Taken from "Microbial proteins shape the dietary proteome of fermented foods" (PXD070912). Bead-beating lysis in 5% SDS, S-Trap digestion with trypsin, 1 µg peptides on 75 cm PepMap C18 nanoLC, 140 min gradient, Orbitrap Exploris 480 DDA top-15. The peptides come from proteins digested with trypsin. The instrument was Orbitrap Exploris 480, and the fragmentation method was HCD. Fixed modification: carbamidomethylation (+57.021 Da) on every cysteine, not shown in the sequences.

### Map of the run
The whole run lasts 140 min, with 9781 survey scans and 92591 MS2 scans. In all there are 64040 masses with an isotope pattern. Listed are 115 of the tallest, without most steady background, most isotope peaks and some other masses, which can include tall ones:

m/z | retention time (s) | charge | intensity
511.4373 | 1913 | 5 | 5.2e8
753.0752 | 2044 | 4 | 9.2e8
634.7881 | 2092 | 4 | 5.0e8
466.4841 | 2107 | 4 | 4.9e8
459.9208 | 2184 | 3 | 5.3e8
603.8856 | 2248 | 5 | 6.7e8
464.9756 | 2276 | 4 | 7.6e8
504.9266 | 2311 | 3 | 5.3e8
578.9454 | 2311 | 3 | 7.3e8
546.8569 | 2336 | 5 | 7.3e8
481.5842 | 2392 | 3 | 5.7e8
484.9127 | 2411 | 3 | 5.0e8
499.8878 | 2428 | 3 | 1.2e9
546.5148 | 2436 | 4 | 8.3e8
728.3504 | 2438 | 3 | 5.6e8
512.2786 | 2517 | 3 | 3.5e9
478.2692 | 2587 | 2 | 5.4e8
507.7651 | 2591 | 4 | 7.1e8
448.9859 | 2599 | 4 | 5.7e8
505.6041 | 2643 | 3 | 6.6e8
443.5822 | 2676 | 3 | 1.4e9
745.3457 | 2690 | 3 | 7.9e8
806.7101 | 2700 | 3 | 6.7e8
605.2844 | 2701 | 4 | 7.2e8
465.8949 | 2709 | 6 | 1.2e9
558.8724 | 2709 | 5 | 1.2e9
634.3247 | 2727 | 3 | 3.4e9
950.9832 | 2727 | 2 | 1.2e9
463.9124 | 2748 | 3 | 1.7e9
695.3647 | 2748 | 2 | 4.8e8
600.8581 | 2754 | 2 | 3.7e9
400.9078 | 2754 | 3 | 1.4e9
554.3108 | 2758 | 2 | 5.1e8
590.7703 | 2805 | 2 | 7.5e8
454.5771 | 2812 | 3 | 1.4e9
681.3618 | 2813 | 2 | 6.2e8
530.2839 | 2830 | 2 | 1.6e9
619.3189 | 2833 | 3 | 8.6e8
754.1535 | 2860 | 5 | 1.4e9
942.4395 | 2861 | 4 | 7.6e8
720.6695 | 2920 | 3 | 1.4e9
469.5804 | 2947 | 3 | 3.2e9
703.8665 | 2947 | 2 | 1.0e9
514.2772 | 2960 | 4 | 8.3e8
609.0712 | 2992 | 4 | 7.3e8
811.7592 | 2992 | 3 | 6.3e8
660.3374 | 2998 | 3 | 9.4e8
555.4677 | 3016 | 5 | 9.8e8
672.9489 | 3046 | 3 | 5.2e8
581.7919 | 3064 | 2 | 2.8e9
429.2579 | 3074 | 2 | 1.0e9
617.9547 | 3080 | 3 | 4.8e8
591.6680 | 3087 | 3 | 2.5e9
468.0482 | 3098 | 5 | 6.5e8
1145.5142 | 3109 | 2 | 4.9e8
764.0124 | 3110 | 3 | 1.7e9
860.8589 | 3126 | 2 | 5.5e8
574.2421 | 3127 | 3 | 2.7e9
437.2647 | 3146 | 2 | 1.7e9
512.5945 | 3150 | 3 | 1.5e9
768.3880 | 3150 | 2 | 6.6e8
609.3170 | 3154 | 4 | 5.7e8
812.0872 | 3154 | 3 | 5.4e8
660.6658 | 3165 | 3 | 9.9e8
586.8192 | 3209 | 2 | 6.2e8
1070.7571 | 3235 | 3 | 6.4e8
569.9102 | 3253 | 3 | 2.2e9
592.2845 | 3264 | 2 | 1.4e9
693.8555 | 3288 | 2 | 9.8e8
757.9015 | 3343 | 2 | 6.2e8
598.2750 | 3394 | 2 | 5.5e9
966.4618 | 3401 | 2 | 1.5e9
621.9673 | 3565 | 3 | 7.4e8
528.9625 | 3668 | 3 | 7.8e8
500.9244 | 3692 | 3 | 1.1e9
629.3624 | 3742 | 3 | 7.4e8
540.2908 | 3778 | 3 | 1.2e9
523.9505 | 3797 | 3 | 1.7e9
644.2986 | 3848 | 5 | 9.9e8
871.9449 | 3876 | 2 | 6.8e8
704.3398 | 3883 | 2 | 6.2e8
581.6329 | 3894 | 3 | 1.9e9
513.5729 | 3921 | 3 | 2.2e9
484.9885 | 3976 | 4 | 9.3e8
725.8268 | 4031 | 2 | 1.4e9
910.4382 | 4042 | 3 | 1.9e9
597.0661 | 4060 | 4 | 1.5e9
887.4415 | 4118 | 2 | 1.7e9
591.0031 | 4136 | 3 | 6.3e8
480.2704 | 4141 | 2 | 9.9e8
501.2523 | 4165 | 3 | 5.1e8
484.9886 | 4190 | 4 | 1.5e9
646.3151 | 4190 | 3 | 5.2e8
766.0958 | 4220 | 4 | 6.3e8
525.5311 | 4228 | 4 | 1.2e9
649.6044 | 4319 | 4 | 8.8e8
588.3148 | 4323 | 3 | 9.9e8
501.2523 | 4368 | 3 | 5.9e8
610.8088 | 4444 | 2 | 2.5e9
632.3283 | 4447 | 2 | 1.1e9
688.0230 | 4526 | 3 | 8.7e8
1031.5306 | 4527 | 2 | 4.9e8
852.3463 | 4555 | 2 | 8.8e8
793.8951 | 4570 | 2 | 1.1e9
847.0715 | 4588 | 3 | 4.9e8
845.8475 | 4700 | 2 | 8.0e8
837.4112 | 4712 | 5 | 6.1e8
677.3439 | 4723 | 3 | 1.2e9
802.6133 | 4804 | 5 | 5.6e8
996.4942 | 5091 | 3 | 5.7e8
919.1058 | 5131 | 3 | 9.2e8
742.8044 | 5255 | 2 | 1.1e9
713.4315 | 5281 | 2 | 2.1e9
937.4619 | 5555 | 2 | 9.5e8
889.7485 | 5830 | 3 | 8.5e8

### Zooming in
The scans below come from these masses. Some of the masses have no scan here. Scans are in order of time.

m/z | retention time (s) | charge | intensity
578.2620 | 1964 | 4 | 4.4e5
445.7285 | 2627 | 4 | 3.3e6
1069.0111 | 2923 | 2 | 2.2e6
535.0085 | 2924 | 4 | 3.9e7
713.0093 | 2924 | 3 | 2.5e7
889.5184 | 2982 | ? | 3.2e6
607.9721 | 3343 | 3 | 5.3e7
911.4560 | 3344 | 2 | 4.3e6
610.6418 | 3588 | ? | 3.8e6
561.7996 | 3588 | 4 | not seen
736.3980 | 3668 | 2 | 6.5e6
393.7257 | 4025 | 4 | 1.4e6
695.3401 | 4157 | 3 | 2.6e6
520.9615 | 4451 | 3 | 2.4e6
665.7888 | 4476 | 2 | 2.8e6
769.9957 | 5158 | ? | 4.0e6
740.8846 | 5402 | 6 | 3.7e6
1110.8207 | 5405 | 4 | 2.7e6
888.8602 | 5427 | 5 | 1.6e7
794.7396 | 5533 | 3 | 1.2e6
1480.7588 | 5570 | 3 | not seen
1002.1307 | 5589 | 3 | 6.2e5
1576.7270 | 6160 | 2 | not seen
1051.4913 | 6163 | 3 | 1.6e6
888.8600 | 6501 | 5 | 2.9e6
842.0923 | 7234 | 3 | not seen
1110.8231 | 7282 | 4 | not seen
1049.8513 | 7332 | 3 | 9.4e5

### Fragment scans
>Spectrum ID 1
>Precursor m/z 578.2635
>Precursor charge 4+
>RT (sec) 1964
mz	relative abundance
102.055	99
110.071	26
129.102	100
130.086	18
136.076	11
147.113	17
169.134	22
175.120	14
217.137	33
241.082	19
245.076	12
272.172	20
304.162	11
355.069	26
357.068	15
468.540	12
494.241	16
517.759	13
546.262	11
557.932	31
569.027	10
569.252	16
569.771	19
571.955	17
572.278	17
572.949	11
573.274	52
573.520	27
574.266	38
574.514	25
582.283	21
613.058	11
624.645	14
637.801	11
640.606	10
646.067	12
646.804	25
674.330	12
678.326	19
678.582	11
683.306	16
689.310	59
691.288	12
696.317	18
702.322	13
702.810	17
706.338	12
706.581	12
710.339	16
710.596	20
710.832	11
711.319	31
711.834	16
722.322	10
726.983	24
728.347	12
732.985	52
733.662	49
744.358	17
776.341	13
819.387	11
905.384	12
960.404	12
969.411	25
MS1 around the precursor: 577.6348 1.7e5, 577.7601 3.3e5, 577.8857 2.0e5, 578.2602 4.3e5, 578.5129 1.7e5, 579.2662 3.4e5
Assignment: IMKEEEEEEESKKEEEER
Probability correct: 99%
Next best: none
Interpreted peaks:
102.055	immonium E
175.120	y1
217.137	a2
304.162	y2
517.759	y8^2
573.274	y9-18^2
582.283	y9^2
637.801	y10-18^2
646.804	y10^2
689.310	y16^3
691.288	y5
702.322	y11-18^2
702.810	y11-17^2
711.319	y11^2
732.985	y17^3
819.387	y6
960.404	y15-18^2
969.411	y15^2

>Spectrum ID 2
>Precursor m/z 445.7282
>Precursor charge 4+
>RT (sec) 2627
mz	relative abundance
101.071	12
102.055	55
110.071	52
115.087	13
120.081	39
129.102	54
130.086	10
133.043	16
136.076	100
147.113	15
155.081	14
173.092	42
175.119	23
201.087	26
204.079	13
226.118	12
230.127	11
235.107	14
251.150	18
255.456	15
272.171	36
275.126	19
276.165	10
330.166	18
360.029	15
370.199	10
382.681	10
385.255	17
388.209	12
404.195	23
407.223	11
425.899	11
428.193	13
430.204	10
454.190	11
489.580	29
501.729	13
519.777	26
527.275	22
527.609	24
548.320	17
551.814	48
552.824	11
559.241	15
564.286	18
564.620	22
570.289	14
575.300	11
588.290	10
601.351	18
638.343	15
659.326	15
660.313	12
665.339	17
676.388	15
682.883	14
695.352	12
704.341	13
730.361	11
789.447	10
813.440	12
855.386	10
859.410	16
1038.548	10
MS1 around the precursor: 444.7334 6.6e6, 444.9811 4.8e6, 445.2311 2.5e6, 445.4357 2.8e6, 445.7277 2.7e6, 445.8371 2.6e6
Assignment: AELHYQPQHQYPLR
Probability correct: 98%
Next best: none
Interpreted peaks:
101.071	immonium Q
102.055	immonium E
110.071	immonium H
136.076	immonium Y
173.092	a2
175.119	y1
201.087	b2
226.118	b4^2
385.255	y3
407.223	y6^2
489.580	y11^3
519.777	y8^2
527.275	y12^3
527.609	y12^3+i
548.320	y4
570.289	y13^3
665.339	y10^2
813.440	y6
1038.548	y8
Probably co-isolated: HHLAEAAEYVGQKTKEVGQK (5+), giving y1 147.113, b2 275.126, b3 388.209, b5 588.290, b6 659.326, b7 730.361, y7 789.447, b8 859.410

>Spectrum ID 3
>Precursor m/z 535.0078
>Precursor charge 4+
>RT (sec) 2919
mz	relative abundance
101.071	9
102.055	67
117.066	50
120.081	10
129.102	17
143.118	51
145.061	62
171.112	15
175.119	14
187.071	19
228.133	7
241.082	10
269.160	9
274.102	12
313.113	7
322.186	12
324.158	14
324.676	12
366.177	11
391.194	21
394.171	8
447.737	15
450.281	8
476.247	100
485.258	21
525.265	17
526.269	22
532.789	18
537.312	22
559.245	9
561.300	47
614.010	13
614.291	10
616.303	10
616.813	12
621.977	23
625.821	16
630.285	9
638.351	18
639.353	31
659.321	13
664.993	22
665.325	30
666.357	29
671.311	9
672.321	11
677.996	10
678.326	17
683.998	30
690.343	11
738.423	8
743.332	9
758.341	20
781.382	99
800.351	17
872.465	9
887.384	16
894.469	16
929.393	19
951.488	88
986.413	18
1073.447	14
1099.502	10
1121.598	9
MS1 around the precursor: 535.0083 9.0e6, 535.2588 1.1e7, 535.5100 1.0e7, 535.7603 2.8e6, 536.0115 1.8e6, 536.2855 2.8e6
Assignment: SGEERAQEEGIGIDESKFR
Probability correct: 99%
Next best: none
Interpreted peaks:
101.071	immonium Q
102.055	immonium E
117.066	a2
120.081	immonium F
143.118	int GI-28
145.061	b2
171.112	int GI
175.119	y1
187.071	int GE
228.133	int GIG
269.160	y4^2
274.102	b3
322.186	y2
324.676	y5-18^2
391.194	y6^2
447.737	y7^2
450.281	y3
476.247	y8^2
532.789	y9^2
537.312	y4
559.245	b5
561.300	y10^2
616.813	y11-18^2
621.977	y16^3
625.821	y11^2
630.285	b6
664.993	y17^3
665.325	y17^3+i
666.357	y5
683.998	y18^3
690.343	y12^2
758.341	b7
781.382	y6
887.384	b8
894.469	y7
951.488	y8
1073.447	b10
1121.598	y10

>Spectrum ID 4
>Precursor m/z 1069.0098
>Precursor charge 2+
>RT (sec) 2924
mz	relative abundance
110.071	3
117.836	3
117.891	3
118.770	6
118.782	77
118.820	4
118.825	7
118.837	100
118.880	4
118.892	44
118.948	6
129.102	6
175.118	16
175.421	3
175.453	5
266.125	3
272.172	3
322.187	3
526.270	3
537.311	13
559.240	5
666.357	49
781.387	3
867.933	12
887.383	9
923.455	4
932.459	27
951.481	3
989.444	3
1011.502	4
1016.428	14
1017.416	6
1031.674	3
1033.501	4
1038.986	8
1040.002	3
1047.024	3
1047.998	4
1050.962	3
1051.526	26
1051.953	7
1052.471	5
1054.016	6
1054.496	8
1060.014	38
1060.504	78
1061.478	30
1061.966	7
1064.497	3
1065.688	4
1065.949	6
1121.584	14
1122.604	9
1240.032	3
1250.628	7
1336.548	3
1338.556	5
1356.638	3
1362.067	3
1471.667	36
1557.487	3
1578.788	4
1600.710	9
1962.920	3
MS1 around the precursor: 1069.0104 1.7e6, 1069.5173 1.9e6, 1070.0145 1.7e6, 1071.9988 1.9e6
The same neutral mass as scan 3, in a different charge state and at about the same time. Shared peaks include scan 3's b8, y1, y2, y4, y5, y6, y8 and y10.
Assignment: SGEERAQEEGIGIDESKFR
Probability correct: 99%
Next best: none
Interpreted peaks:
175.118	y1
322.187	y2
537.311	y4
559.240	b5
666.357	y5
781.387	y6
867.933	y15^2
887.383	b8
923.455	y16-18^2
932.459	y16^2
951.481	y8
1016.428	b9
1060.014	prec-18^2
1060.504	prec-17^2
1121.584	y10
1250.628	y11
1356.638	b13
1471.667	b14
1578.788	y14
1600.710	b15
1962.920	b18

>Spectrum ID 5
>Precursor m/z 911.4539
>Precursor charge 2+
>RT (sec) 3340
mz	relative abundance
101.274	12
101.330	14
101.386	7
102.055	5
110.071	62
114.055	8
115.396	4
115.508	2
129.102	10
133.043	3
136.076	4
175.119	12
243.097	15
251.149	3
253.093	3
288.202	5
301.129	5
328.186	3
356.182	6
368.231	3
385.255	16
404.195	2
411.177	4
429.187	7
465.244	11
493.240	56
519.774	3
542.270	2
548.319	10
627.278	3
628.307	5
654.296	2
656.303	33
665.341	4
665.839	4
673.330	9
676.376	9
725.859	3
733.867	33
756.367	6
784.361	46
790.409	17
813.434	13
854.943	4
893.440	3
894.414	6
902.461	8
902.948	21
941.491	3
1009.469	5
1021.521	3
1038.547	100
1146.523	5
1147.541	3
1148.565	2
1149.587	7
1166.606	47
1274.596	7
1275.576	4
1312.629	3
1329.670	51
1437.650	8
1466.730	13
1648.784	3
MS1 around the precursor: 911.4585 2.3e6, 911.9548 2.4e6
Relative to scan 2, this peptide measures about 42.01 Da heavier. The peaks in common include that scan's y1, y3, y4, y6, y8, y8^2 and y10^2. Moved by the same mass: that scan's b2 to 243.097.
Assignment: [Acetyl]-AELHYQPQHQYPLR
Probability correct: 99%
Next best: none
Interpreted peaks:
102.055	immonium E
110.071	immonium H
114.055	b1
136.076	immonium Y
175.119	y1
243.097	b2
251.149	int LH
288.202	y2
301.129	int HY
328.186	a3
356.182	b3
368.231	y3-17
385.255	y3
429.187	int HYQ
465.244	a4
493.240	b4
519.774	y8^2
542.270	int LHYQ
548.319	y4
628.307	a5
654.296	int PQHQY
656.303	b5
665.341	y10^2
665.839	y10^2+i
676.376	y5
733.867	y11^2
756.367	a6
784.361	b6
790.409	y12^2
813.434	y6
902.948	prec-17^2
941.491	y7
1009.469	b8
1021.521	y8-17
1038.547	y8
1146.523	b9
1149.587	y9-17
1166.606	y9
1274.596	b10
1312.629	y10-17
1329.670	y10
1437.650	b11
1466.730	y11

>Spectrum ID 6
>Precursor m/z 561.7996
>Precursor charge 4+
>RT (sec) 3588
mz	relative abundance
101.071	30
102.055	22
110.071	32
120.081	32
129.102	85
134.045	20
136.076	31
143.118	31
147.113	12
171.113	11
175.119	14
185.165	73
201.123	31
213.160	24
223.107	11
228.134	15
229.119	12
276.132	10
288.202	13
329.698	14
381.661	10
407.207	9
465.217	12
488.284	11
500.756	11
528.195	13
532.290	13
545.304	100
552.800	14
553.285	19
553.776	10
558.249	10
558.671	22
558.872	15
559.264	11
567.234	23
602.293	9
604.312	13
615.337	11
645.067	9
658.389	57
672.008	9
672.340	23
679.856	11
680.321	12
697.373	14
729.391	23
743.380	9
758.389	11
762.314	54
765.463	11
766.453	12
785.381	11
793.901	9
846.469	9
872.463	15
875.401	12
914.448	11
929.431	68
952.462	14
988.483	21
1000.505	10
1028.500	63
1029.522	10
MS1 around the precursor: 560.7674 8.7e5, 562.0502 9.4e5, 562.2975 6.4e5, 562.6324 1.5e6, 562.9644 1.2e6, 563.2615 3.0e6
Assignment: IVQFQSKPNTILLPHHADAD
Probability correct: 90%
Next best: none
Interpreted peaks:
101.071	immonium Q
110.071	immonium H
120.081	immonium F
134.045	y1
185.165	a2
213.160	b2
381.661	y7^2
488.284	b4
762.314	y7
875.401	y8
988.483	y9

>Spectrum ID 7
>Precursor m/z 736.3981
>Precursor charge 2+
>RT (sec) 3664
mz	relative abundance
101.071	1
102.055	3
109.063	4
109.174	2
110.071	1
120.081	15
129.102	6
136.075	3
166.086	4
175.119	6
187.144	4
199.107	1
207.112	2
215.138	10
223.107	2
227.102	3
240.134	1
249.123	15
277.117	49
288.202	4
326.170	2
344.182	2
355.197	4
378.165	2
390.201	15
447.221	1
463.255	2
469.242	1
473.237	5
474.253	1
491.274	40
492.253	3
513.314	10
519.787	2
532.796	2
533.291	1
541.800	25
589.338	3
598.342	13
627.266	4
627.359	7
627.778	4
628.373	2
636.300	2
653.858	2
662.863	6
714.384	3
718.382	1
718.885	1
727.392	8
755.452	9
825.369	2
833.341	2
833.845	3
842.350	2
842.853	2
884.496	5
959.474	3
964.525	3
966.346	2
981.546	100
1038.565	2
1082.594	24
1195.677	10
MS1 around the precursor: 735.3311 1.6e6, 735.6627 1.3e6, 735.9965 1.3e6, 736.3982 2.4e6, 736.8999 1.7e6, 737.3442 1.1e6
Assignment: FEITPEKNPQLR
Probability correct: 99%
Next best: none
Interpreted peaks:
101.071	immonium Q
102.055	immonium E
120.081	immonium F
175.119	y1
187.144	int IT-28
199.107	int TP
215.138	int IT
227.102	int PE
249.123	a2
277.117	b2
288.202	y2
326.170	int EIT-18
344.182	int EIT
355.197	int PEK
390.201	b3
469.242	int PEKN
473.237	b4-18
491.274	y8^2
513.314	y4
532.796	y9-18^2
533.291	y9-17^2
541.800	y9^2
589.338	y10-18^2
598.342	y10^2
627.359	y5
653.858	y11-18^2
662.863	y11^2
727.392	prec-18^2
755.452	y6
884.496	y7
959.474	b8
964.525	y8-17
981.546	y8
1082.594	y9
1195.677	y10

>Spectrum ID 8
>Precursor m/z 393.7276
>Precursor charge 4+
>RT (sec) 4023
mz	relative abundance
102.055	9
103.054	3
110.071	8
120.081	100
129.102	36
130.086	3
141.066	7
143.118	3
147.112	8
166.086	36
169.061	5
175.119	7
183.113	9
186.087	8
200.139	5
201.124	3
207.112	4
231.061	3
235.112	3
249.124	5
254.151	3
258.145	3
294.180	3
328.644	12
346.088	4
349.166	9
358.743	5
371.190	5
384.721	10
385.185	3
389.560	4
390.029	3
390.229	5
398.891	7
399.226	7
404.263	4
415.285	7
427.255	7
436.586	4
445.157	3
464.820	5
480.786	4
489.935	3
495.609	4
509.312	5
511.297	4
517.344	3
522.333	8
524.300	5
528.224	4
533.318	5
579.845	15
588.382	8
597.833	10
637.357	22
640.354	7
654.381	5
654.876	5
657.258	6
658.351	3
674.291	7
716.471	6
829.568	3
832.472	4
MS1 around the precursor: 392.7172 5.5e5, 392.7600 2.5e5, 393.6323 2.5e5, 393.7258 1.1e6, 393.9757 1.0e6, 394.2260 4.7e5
Assignment: ANLDDDVIKALTKR
Probability correct: 90%
Next best: none
Interpreted peaks:
169.061	b2-17
175.119	y1
186.087	b2
346.088	int DDD
358.743	y6^2
404.263	y3
415.285	y7^2
445.157	int DDDV
464.820	y8^2
517.344	y4
522.333	y9^2
579.845	y10^2
588.382	y5
637.357	y11^2
716.471	y6
829.568	y7

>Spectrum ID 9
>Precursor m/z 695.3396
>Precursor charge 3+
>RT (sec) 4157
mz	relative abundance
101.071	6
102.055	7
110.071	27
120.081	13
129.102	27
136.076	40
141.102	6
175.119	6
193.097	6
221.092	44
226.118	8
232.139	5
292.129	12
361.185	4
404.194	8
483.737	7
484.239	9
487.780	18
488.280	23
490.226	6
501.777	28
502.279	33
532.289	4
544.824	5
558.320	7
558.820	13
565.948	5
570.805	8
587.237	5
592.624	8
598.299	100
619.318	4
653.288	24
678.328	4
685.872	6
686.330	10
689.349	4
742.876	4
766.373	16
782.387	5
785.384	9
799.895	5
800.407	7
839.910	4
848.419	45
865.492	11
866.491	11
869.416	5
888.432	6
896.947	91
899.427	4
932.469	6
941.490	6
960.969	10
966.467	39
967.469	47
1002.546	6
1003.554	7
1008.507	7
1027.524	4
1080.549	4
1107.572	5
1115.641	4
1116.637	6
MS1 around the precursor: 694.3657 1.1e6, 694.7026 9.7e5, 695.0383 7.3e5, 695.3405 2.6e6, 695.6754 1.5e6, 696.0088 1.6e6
Assignment: YGAPPNYDVVNKLYEEGR
Probability correct: 99%
Next best: none
Interpreted peaks:
102.055	immonium E
136.076	immonium Y
175.119	y1
193.097	a2
221.092	b2
226.118	int GAP
232.139	y2
292.129	b3
361.185	y3
490.226	y4
598.299	y15^3
653.288	y5
742.876	y12^2
766.373	y6
799.895	y13^2
839.910	y14-17^2
848.419	y14^2
888.432	y15-17^2
896.947	y15^2
932.469	y16^2
960.969	y17^2
1008.507	y8
1107.572	y9

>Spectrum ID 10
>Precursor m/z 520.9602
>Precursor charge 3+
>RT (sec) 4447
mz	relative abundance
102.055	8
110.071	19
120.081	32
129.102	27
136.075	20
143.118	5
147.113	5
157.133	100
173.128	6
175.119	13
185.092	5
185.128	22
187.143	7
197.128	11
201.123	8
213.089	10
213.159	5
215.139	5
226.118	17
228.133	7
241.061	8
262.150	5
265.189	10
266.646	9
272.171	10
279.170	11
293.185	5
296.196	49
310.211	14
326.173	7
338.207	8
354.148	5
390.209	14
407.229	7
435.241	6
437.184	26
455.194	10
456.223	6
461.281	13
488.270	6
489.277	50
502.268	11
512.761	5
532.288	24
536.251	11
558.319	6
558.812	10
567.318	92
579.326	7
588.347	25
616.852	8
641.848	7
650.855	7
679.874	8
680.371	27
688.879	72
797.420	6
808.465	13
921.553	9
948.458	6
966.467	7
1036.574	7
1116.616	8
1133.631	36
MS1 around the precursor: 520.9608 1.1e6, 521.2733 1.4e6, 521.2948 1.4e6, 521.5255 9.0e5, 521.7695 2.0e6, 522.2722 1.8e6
Assignment: AIGSVPDLKTYLGAR
Probability correct: 99%
Next best: none
Interpreted peaks:
136.075	immonium Y
157.133	a2
175.119	y1
185.128	b2
197.128	int VP
326.173	int PDL
461.281	y8^2
558.319	y10-18^2
567.318	y10^2
579.326	y5
616.852	y11^2
679.874	y13-18^2
680.371	y6
688.879	y13^2
808.465	y7
921.553	y8
1036.574	y9
1133.631	y10

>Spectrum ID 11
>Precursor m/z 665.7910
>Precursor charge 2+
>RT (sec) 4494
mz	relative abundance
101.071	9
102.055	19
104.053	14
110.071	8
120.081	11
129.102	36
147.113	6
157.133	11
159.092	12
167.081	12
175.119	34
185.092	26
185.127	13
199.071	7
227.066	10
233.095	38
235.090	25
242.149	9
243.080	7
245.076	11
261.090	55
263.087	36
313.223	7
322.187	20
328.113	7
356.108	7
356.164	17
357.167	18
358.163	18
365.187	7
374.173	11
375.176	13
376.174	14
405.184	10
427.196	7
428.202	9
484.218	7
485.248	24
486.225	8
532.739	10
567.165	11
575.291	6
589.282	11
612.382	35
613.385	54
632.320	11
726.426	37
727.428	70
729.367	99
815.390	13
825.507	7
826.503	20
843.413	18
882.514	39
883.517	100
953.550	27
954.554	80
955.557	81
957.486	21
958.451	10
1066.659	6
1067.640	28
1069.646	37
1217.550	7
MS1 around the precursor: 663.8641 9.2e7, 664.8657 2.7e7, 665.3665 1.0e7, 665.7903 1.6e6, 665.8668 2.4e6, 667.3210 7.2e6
Assignment: EDENNPFYFR
Probability correct: 99%
Next best: none
Interpreted peaks:
102.055	a1
120.081	immonium F
175.119	y1
227.066	b2-18
245.076	b2
322.187	y2
356.108	b3-18
365.187	y5^2
485.248	y3
632.320	y4
729.367	y5
843.413	y6

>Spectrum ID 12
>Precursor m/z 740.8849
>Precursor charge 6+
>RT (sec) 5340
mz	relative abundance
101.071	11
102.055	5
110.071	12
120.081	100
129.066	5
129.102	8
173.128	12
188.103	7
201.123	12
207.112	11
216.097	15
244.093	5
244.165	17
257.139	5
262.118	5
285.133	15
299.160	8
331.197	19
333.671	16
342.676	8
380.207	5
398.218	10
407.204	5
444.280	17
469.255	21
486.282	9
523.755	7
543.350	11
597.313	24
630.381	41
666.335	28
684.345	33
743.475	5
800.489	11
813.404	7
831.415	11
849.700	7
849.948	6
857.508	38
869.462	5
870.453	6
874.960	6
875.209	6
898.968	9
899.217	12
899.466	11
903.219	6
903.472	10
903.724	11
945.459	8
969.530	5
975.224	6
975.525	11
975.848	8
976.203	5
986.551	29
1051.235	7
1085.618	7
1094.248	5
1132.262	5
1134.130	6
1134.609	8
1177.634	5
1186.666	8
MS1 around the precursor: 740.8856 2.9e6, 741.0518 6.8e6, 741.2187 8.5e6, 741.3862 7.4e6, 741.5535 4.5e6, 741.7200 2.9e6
Assignment: HFLAQSFNTNEDIAEKLQSPDDERKQIVTVEGGLSVISPK
Probability correct: 99%
Next best: none
Interpreted peaks:
101.071	immonium Q
102.055	immonium E
110.071	immonium H
120.081	immonium F
129.102	y1-18
173.128	int VT-28
188.103	int QS-28
201.123	int VT
216.097	int QS
244.093	int NE
244.165	y2
257.139	a2
262.118	int FN
285.133	b2
299.160	b5^2
331.197	y3
333.671	b6-18^2
342.676	b6^2
380.207	b3-18
398.218	b3
407.204	b7-18^2
444.280	y4
469.255	b4
523.755	b9^2
543.350	y5
597.313	b5
630.381	y6
666.335	b6-18
684.345	b6
800.489	y8
813.404	b7-18
831.415	b7
857.508	y9
945.459	b8
969.530	y10-17
986.551	y10
1051.235	y29^3
1085.618	y11
1094.248	y30^3
1132.262	y31^3
1177.634	y22^2
1186.666	y12

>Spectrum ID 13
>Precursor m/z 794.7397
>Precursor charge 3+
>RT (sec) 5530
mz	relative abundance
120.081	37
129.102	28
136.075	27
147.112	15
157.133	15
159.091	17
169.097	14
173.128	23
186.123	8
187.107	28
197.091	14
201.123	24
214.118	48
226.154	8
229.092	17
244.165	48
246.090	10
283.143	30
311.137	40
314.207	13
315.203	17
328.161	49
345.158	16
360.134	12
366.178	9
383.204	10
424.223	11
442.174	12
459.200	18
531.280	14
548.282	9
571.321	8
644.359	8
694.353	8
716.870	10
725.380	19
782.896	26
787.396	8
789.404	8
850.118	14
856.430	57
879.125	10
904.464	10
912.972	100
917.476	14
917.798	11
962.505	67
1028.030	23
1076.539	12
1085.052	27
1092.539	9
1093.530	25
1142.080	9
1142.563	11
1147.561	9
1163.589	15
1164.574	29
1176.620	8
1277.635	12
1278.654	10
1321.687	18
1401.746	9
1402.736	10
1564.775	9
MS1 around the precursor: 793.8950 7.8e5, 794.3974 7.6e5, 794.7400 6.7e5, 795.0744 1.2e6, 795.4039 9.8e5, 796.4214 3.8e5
Assignment: VNNMVLFDQGTYDKLLSEAPK
Probability correct: 99%
Next best: none
Interpreted peaks:
120.081	immonium F
129.102	y1-18
136.075	immonium Y
147.112	y1
169.097	int AP
173.128	int LS-28
186.123	a2
197.091	b2-17
201.123	int LS
214.118	b2
226.154	y2-18
229.092	int NN
244.165	y2
246.090	int NM
311.137	b3-17
314.207	int LLS
315.203	y3
328.161	b3
345.158	int NMV
360.134	int NNM
442.174	b4-17
459.200	b4
531.280	y5
644.359	y6
716.870	y13-17^2
725.380	y13^2
782.896	y14^2
856.430	y15^2
904.464	y16-17^2
912.972	y16^2
917.476	b16-18^2
962.505	y17^2
1028.030	y18^2
1076.539	y19-17^2
1085.052	y19^2
1142.080	y20^2
1321.687	y12
1564.775	y14

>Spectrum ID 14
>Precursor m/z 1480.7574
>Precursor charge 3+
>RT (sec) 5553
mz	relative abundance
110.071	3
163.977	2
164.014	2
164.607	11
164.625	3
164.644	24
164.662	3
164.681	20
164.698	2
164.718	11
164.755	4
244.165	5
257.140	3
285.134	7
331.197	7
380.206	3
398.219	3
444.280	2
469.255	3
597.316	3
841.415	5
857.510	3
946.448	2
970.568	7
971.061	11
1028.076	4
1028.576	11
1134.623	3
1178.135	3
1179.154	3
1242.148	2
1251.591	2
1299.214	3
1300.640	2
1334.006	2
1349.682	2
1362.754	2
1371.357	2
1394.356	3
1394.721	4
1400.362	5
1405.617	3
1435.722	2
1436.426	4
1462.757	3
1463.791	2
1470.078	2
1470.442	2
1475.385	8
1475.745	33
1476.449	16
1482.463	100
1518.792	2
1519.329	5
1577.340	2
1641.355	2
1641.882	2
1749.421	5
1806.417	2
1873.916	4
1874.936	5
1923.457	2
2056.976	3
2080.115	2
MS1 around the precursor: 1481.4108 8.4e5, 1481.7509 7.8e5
The same neutral mass as scan 12, at another charge, but 4 min later. The peaks in common include scan 12's b2, b3, b4, b5, y2, y3, y4 and y9.
Assignment: HFLAQSFNTNEDIAEKLQSPDDERKQIVTVEGGLSVISPK
Probability correct: 90%
Next best: none
Interpreted peaks:
110.071	immonium H
244.165	y2
257.140	a2
285.134	b2
331.197	y3
380.206	b3-18
398.219	b3
444.280	y4
469.255	b4
597.316	b5
857.510	y9
970.568	y18^2
1028.076	y19^2

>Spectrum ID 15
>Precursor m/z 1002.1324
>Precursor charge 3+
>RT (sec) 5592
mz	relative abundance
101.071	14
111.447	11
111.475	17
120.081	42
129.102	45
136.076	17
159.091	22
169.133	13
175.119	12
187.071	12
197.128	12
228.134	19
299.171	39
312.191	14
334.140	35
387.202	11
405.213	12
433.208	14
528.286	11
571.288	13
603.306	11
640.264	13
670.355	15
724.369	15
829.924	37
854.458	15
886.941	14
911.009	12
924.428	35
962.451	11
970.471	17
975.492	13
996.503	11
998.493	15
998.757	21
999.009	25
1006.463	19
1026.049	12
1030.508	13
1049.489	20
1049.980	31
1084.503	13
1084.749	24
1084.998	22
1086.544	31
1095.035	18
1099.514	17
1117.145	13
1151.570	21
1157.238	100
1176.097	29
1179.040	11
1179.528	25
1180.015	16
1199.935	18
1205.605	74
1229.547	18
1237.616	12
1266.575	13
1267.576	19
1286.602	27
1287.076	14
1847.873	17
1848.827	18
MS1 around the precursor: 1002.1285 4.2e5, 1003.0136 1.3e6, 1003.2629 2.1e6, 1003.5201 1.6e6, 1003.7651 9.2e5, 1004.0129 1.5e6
Assignment: EGFVLTCVSYPTADCVIETHKEGDLY as its M+1 isotope
Probability correct: 90%
Next best: none
Interpreted peaks:
120.081	immonium F
136.076	immonium Y
187.071	b2
334.140	b3
405.213	a4
433.208	b4
528.286	b5-18
924.428	y16^2
962.451	y8
1049.489	y18^2
1179.040	y20^2
1229.547	y21^2
1847.873	y16

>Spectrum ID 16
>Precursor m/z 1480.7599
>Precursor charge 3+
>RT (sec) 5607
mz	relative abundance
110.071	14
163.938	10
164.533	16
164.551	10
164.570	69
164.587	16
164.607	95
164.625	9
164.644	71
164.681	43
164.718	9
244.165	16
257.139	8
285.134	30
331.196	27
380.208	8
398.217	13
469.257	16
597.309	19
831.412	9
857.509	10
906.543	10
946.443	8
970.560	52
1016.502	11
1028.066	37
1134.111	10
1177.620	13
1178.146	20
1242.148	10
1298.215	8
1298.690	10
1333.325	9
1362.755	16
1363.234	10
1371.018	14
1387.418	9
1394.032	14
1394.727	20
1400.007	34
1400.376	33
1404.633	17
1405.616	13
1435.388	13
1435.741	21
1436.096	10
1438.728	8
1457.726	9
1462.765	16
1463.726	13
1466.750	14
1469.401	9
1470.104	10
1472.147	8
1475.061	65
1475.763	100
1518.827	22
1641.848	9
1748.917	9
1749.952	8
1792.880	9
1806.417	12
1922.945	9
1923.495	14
The same precursor as scan 14. Recurring here: that scan's b3, b4, b5, y2, y3, y9, y18^2 and y19^2.
Assignment: HFLAQSFNTNEDIAEKLQSPDDERKQIVTVEGGLSVISPK
Probability correct: 90%
Next best: none
Interpreted peaks:
110.071	immonium H
244.165	y2
257.139	a2
285.134	b2
331.196	y3
380.208	b3-18
398.217	b3
469.257	b4
597.309	b5
831.412	b7
857.509	y9
970.560	y18^2
1028.066	y19^2
1134.111	y21^2
1177.620	y22^2
1298.215	y24^2
1404.633	b12
1475.061	prec-17^3
1518.827	y28^2

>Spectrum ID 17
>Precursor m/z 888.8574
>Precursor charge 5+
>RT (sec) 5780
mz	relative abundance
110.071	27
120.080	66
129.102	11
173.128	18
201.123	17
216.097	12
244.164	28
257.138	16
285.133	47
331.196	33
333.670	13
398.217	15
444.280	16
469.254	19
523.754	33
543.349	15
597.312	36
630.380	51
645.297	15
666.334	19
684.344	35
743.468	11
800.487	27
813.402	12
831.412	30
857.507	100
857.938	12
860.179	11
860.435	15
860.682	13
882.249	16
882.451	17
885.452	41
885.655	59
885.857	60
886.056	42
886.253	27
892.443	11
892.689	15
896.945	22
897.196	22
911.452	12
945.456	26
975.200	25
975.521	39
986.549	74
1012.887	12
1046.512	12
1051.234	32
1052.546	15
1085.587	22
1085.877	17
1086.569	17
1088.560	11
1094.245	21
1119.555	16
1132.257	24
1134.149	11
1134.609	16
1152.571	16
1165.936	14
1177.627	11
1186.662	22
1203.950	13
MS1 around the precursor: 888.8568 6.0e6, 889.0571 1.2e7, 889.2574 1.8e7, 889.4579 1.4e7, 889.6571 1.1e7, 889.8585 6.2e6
Same neutral mass as scan 14, in a different charge state, but 4 min later. Recurring here: scan 14's b2, b3, b4, b5, y2, y3, y4 and y9.
Assignment: HFLAQSFNTNEDIAEKLQSPDDERKQIVTVEGGLSVISPK
Probability correct: 99%
Next best: none
Interpreted peaks:
110.071	immonium H
120.080	immonium F
129.102	y1-18
173.128	int VT-28
201.123	int VT
216.097	int QS
244.164	y2
257.138	a2
285.133	b2
331.196	y3
333.670	b6-18^2
398.217	b3
444.280	y4
469.254	b4
523.754	b9^2
543.349	y5
597.312	b5
630.380	y6
645.297	b11^2
666.334	b6-18
684.344	b6
743.468	y7
800.487	y8
813.402	b7-18
831.412	b7
857.507	y9
885.452	prec-17^5
885.655	prec-17^5+i
885.857	prec-17^5+2i
886.056	prec-17^5+3i
945.456	b8
975.200	y27^3
986.549	y10
1012.887	y28^3
1051.234	y29^3
1085.587	y20^2
1094.245	y30^3
1132.257	y31^3
1165.936	y32^3
1177.627	y22^2
1186.662	y12
1203.950	y33^3

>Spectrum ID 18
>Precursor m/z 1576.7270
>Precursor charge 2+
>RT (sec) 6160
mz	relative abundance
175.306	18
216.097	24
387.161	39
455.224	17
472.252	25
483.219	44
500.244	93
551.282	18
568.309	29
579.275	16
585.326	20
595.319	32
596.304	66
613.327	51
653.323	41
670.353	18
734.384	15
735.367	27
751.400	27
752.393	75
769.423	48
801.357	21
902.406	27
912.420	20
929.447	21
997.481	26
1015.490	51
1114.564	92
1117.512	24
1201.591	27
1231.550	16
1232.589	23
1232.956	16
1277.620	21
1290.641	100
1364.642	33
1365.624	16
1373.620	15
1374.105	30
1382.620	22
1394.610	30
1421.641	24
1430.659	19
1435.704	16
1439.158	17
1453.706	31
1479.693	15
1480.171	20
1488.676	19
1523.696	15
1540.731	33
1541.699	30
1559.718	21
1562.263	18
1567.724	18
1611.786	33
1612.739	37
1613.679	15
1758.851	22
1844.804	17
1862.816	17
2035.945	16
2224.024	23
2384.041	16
Assignment: NTGNLLGVCGMNYFASYPTKEESETLVSA
Probability correct: 99%
Next best: none
Interpreted peaks:
216.097	b2
387.161	b4
472.252	a5
483.219	b5-17
500.244	b5
595.319	b6-18
596.304	b6-17
613.327	b6
653.323	b7-17
670.353	b7
751.400	b8-18
752.393	b8-17
769.423	b8
912.420	b9-17
929.447	b9
1117.512	b11
1231.550	b12
1290.641	y12
1373.620	b25-18^2
1374.105	b25-17^2
1382.620	b25^2
1394.610	b13
1430.659	b26-17^2
1435.704	y13-18
1439.158	b26^2
1453.706	y13
1479.693	b27-18^2
1480.171	b27-17^2
1488.676	b27^2
1523.696	b14-18
1540.731	y14
1541.699	b14
1567.724	prec-18^2
1611.786	y15
1612.739	b15
1758.851	y16
1844.804	b17-18
1862.816	b17
2035.945	y18
2224.024	y20
2384.041	y21

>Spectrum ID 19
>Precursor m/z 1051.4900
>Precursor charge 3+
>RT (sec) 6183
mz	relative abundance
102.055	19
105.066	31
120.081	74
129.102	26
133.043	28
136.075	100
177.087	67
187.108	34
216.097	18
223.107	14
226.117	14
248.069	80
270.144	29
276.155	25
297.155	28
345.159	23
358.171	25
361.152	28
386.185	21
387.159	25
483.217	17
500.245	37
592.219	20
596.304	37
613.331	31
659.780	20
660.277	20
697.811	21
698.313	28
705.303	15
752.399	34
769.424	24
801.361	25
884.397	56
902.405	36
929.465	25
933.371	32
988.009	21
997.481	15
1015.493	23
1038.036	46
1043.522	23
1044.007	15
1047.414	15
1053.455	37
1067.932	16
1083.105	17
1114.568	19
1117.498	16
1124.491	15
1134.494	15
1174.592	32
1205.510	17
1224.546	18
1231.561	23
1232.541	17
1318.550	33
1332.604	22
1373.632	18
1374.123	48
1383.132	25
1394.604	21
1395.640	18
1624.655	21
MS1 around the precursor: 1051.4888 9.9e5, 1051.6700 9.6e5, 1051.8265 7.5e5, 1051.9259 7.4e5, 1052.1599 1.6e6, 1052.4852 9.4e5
Same neutral mass as scan 18, at another charge and at about the same time. Shared peaks include that scan's b4, b5, b6, b8, b9, b11, b12 and b13.
Assignment: NTGNLLGVCGMNYFASYPTKEESETLVSA
Probability correct: 90%
Next best: none
Interpreted peaks:
102.055	immonium E
120.081	immonium F
133.043	immonium C(cam)
136.075	immonium Y
177.087	y2
216.097	b2
276.155	y3
387.159	b4
483.217	b5-17
500.245	b5
596.304	b6-17
613.331	b6
752.399	b8-17
769.424	b8
929.465	b9
1117.498	b11
1231.561	b12
1373.632	b25-18^2
1374.123	b25-17^2
1394.604	b13

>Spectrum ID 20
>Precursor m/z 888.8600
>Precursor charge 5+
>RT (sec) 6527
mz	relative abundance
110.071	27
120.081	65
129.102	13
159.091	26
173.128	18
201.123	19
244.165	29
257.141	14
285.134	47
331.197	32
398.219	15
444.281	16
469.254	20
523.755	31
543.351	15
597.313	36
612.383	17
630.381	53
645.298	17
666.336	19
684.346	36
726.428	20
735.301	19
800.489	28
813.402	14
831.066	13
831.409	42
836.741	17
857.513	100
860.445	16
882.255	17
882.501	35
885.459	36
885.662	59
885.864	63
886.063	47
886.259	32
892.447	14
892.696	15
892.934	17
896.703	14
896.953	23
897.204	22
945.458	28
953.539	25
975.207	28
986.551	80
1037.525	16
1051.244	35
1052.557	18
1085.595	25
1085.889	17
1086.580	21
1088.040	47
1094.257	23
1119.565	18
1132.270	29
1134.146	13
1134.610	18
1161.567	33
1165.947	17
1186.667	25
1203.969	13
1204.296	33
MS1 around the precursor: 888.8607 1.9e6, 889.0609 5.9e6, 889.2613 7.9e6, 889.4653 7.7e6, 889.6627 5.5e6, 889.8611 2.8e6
The same neutral mass as scan 12, in a different charge state, but 20 min later. Recurring here: scan 12's y6, y8, y9, y10, y12, y29^3, y30^3 and y31^3.
Assignment: HFLAQSFNTNEDIAEKLQSPDDERKQIVTVEGGLSVISPK
Probability correct: 99%
Next best: none
Interpreted peaks:
110.071	immonium H
120.081	immonium F
129.102	y1-18
173.128	int VT-28
201.123	int VT
244.165	y2
257.141	a2
285.134	b2
331.197	y3
398.219	b3
444.281	y4
469.254	b4
523.755	b9^2
543.351	y5
597.313	b5
630.381	y6
645.298	b11^2
666.336	b6-18
684.346	b6
800.489	y8
813.402	b7-18
831.409	b7
857.513	y9
885.459	prec-17^5
885.662	prec-17^5+i
885.864	prec-17^5+2i
886.063	prec-17^5+3i
945.458	b8
975.207	y27^3
986.551	y10
1051.244	y29^3
1085.595	y20^2
1094.257	y30^3
1132.270	y31^3
1165.947	y32^3
1186.667	y12
1203.969	y33^3
1204.296	y33^3+i

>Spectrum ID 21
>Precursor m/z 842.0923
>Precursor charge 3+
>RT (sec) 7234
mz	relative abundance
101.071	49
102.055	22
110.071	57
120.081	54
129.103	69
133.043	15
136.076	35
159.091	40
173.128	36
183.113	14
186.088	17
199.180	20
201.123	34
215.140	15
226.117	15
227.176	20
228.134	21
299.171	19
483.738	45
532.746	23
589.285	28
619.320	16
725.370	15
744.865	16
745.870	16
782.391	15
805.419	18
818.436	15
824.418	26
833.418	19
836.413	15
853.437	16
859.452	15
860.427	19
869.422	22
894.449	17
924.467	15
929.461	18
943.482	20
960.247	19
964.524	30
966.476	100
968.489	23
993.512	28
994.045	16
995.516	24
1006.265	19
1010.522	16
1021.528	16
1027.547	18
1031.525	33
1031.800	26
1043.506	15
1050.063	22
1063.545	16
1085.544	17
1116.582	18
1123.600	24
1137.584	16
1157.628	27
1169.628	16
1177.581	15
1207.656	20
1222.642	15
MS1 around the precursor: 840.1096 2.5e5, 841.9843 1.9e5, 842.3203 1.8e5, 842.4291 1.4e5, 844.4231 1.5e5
Assignment: none found

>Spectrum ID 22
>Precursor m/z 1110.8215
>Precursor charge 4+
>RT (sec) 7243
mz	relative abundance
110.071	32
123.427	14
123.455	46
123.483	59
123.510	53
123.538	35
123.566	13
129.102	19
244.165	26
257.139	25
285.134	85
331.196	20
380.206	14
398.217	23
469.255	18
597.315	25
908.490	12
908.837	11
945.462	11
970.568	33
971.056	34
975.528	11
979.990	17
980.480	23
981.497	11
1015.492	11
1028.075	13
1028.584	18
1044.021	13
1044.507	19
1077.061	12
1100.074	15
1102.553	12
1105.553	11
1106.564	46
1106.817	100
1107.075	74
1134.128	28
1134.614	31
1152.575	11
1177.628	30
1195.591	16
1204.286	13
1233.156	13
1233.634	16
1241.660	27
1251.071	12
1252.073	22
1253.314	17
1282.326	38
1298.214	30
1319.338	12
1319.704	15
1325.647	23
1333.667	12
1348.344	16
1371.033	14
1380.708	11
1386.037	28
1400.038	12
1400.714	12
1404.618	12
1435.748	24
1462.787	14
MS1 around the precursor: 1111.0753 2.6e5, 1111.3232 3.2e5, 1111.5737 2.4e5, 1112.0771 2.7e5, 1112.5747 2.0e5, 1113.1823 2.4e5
Same neutral mass as scan 16, in a different charge state, but 27 min later. The peaks in common include scan 16's b12, y2, y3, y18^2, y19^2, y21^2, y22^2 and y24^2.
Assignment: HFLAQSFNTNEDIAEKLQSPDDERKQIVTVEGGLSVISPK
Probability correct: 90%
Next best: none
Interpreted peaks:
110.071	immonium H
129.102	y1-18
244.165	y2
257.139	a2
285.134	b2
331.196	y3
380.206	b3-18
398.217	b3
469.255	b4
597.315	b5
908.490	y25^3
945.462	b8
970.568	y18^2
979.990	b17^2
1028.075	y19^2
1028.584	y19^2+i
1044.021	b18^2
1077.061	y20-17^2
1106.564	prec-17^4
1106.817	prec-17^4+i
1107.075	prec-17^4+2i
1134.128	y21^2
1177.628	y22^2
1233.156	y23-17^2
1241.660	y23^2
1251.071	b22^2
1298.214	y24^2
1348.344	y37^3
1386.037	y38^3
1404.618	b12

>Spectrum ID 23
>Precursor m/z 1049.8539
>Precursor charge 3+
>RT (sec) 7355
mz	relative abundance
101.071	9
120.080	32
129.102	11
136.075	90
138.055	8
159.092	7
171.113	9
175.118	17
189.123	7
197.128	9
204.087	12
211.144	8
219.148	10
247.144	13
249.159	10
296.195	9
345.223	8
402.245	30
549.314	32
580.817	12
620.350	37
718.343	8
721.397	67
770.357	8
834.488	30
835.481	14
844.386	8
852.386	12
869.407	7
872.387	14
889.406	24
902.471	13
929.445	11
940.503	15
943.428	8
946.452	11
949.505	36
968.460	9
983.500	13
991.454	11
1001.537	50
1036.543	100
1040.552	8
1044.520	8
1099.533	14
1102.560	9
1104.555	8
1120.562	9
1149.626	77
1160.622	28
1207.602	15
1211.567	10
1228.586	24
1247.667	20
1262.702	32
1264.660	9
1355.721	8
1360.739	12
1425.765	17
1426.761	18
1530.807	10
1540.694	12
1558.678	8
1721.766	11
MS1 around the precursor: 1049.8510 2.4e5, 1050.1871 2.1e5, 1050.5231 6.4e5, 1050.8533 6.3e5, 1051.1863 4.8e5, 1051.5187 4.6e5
Assignment: unknown

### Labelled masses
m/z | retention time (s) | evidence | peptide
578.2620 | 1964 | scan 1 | IMKEEEEEEESKKEEEER
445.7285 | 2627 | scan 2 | AELHYQPQHQYPLR
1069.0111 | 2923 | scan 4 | SGEERAQEEGIGIDESKFR
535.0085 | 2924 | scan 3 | SGEERAQEEGIGIDESKFR
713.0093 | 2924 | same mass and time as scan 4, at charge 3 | SGEERAQEEGIGIDESKFR
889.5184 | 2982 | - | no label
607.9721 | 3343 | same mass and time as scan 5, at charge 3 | [Acetyl]-AELHYQPQHQYPLR
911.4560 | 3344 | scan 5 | [Acetyl]-AELHYQPQHQYPLR
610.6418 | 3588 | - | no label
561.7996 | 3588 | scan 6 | IVQFQSKPNTILLPHHADAD
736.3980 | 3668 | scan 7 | FEITPEKNPQLR
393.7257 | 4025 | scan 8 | ANLDDDVIKALTKR
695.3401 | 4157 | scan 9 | YGAPPNYDVVNKLYEEGR
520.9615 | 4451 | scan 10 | AIGSVPDLKTYLGAR
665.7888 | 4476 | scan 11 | EDENNPFYFR
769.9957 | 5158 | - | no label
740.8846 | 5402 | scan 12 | HFLAQSFNTNEDIAEKLQSPDDERKQIVTVEGGLSVISPK
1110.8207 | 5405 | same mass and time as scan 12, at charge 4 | HFLAQSFNTNEDIAEKLQSPDDERKQIVTVEGGLSVISPK
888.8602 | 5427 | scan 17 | HFLAQSFNTNEDIAEKLQSPDDERKQIVTVEGGLSVISPK
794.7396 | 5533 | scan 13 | VNNMVLFDQGTYDKLLSEAPK
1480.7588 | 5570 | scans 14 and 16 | HFLAQSFNTNEDIAEKLQSPDDERKQIVTVEGGLSVISPK
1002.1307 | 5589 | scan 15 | EGFVLTCVSYPTADCVIETHKEGDLY as its M+1 isotope
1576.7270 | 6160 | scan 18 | NTGNLLGVCGMNYFASYPTKEESETLVSA
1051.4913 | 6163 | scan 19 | NTGNLLGVCGMNYFASYPTKEESETLVSA
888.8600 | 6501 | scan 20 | HFLAQSFNTNEDIAEKLQSPDDERKQIVTVEGGLSVISPK
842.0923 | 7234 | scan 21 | no label
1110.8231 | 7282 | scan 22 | HFLAQSFNTNEDIAEKLQSPDDERKQIVTVEGGLSVISPK
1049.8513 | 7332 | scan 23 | no label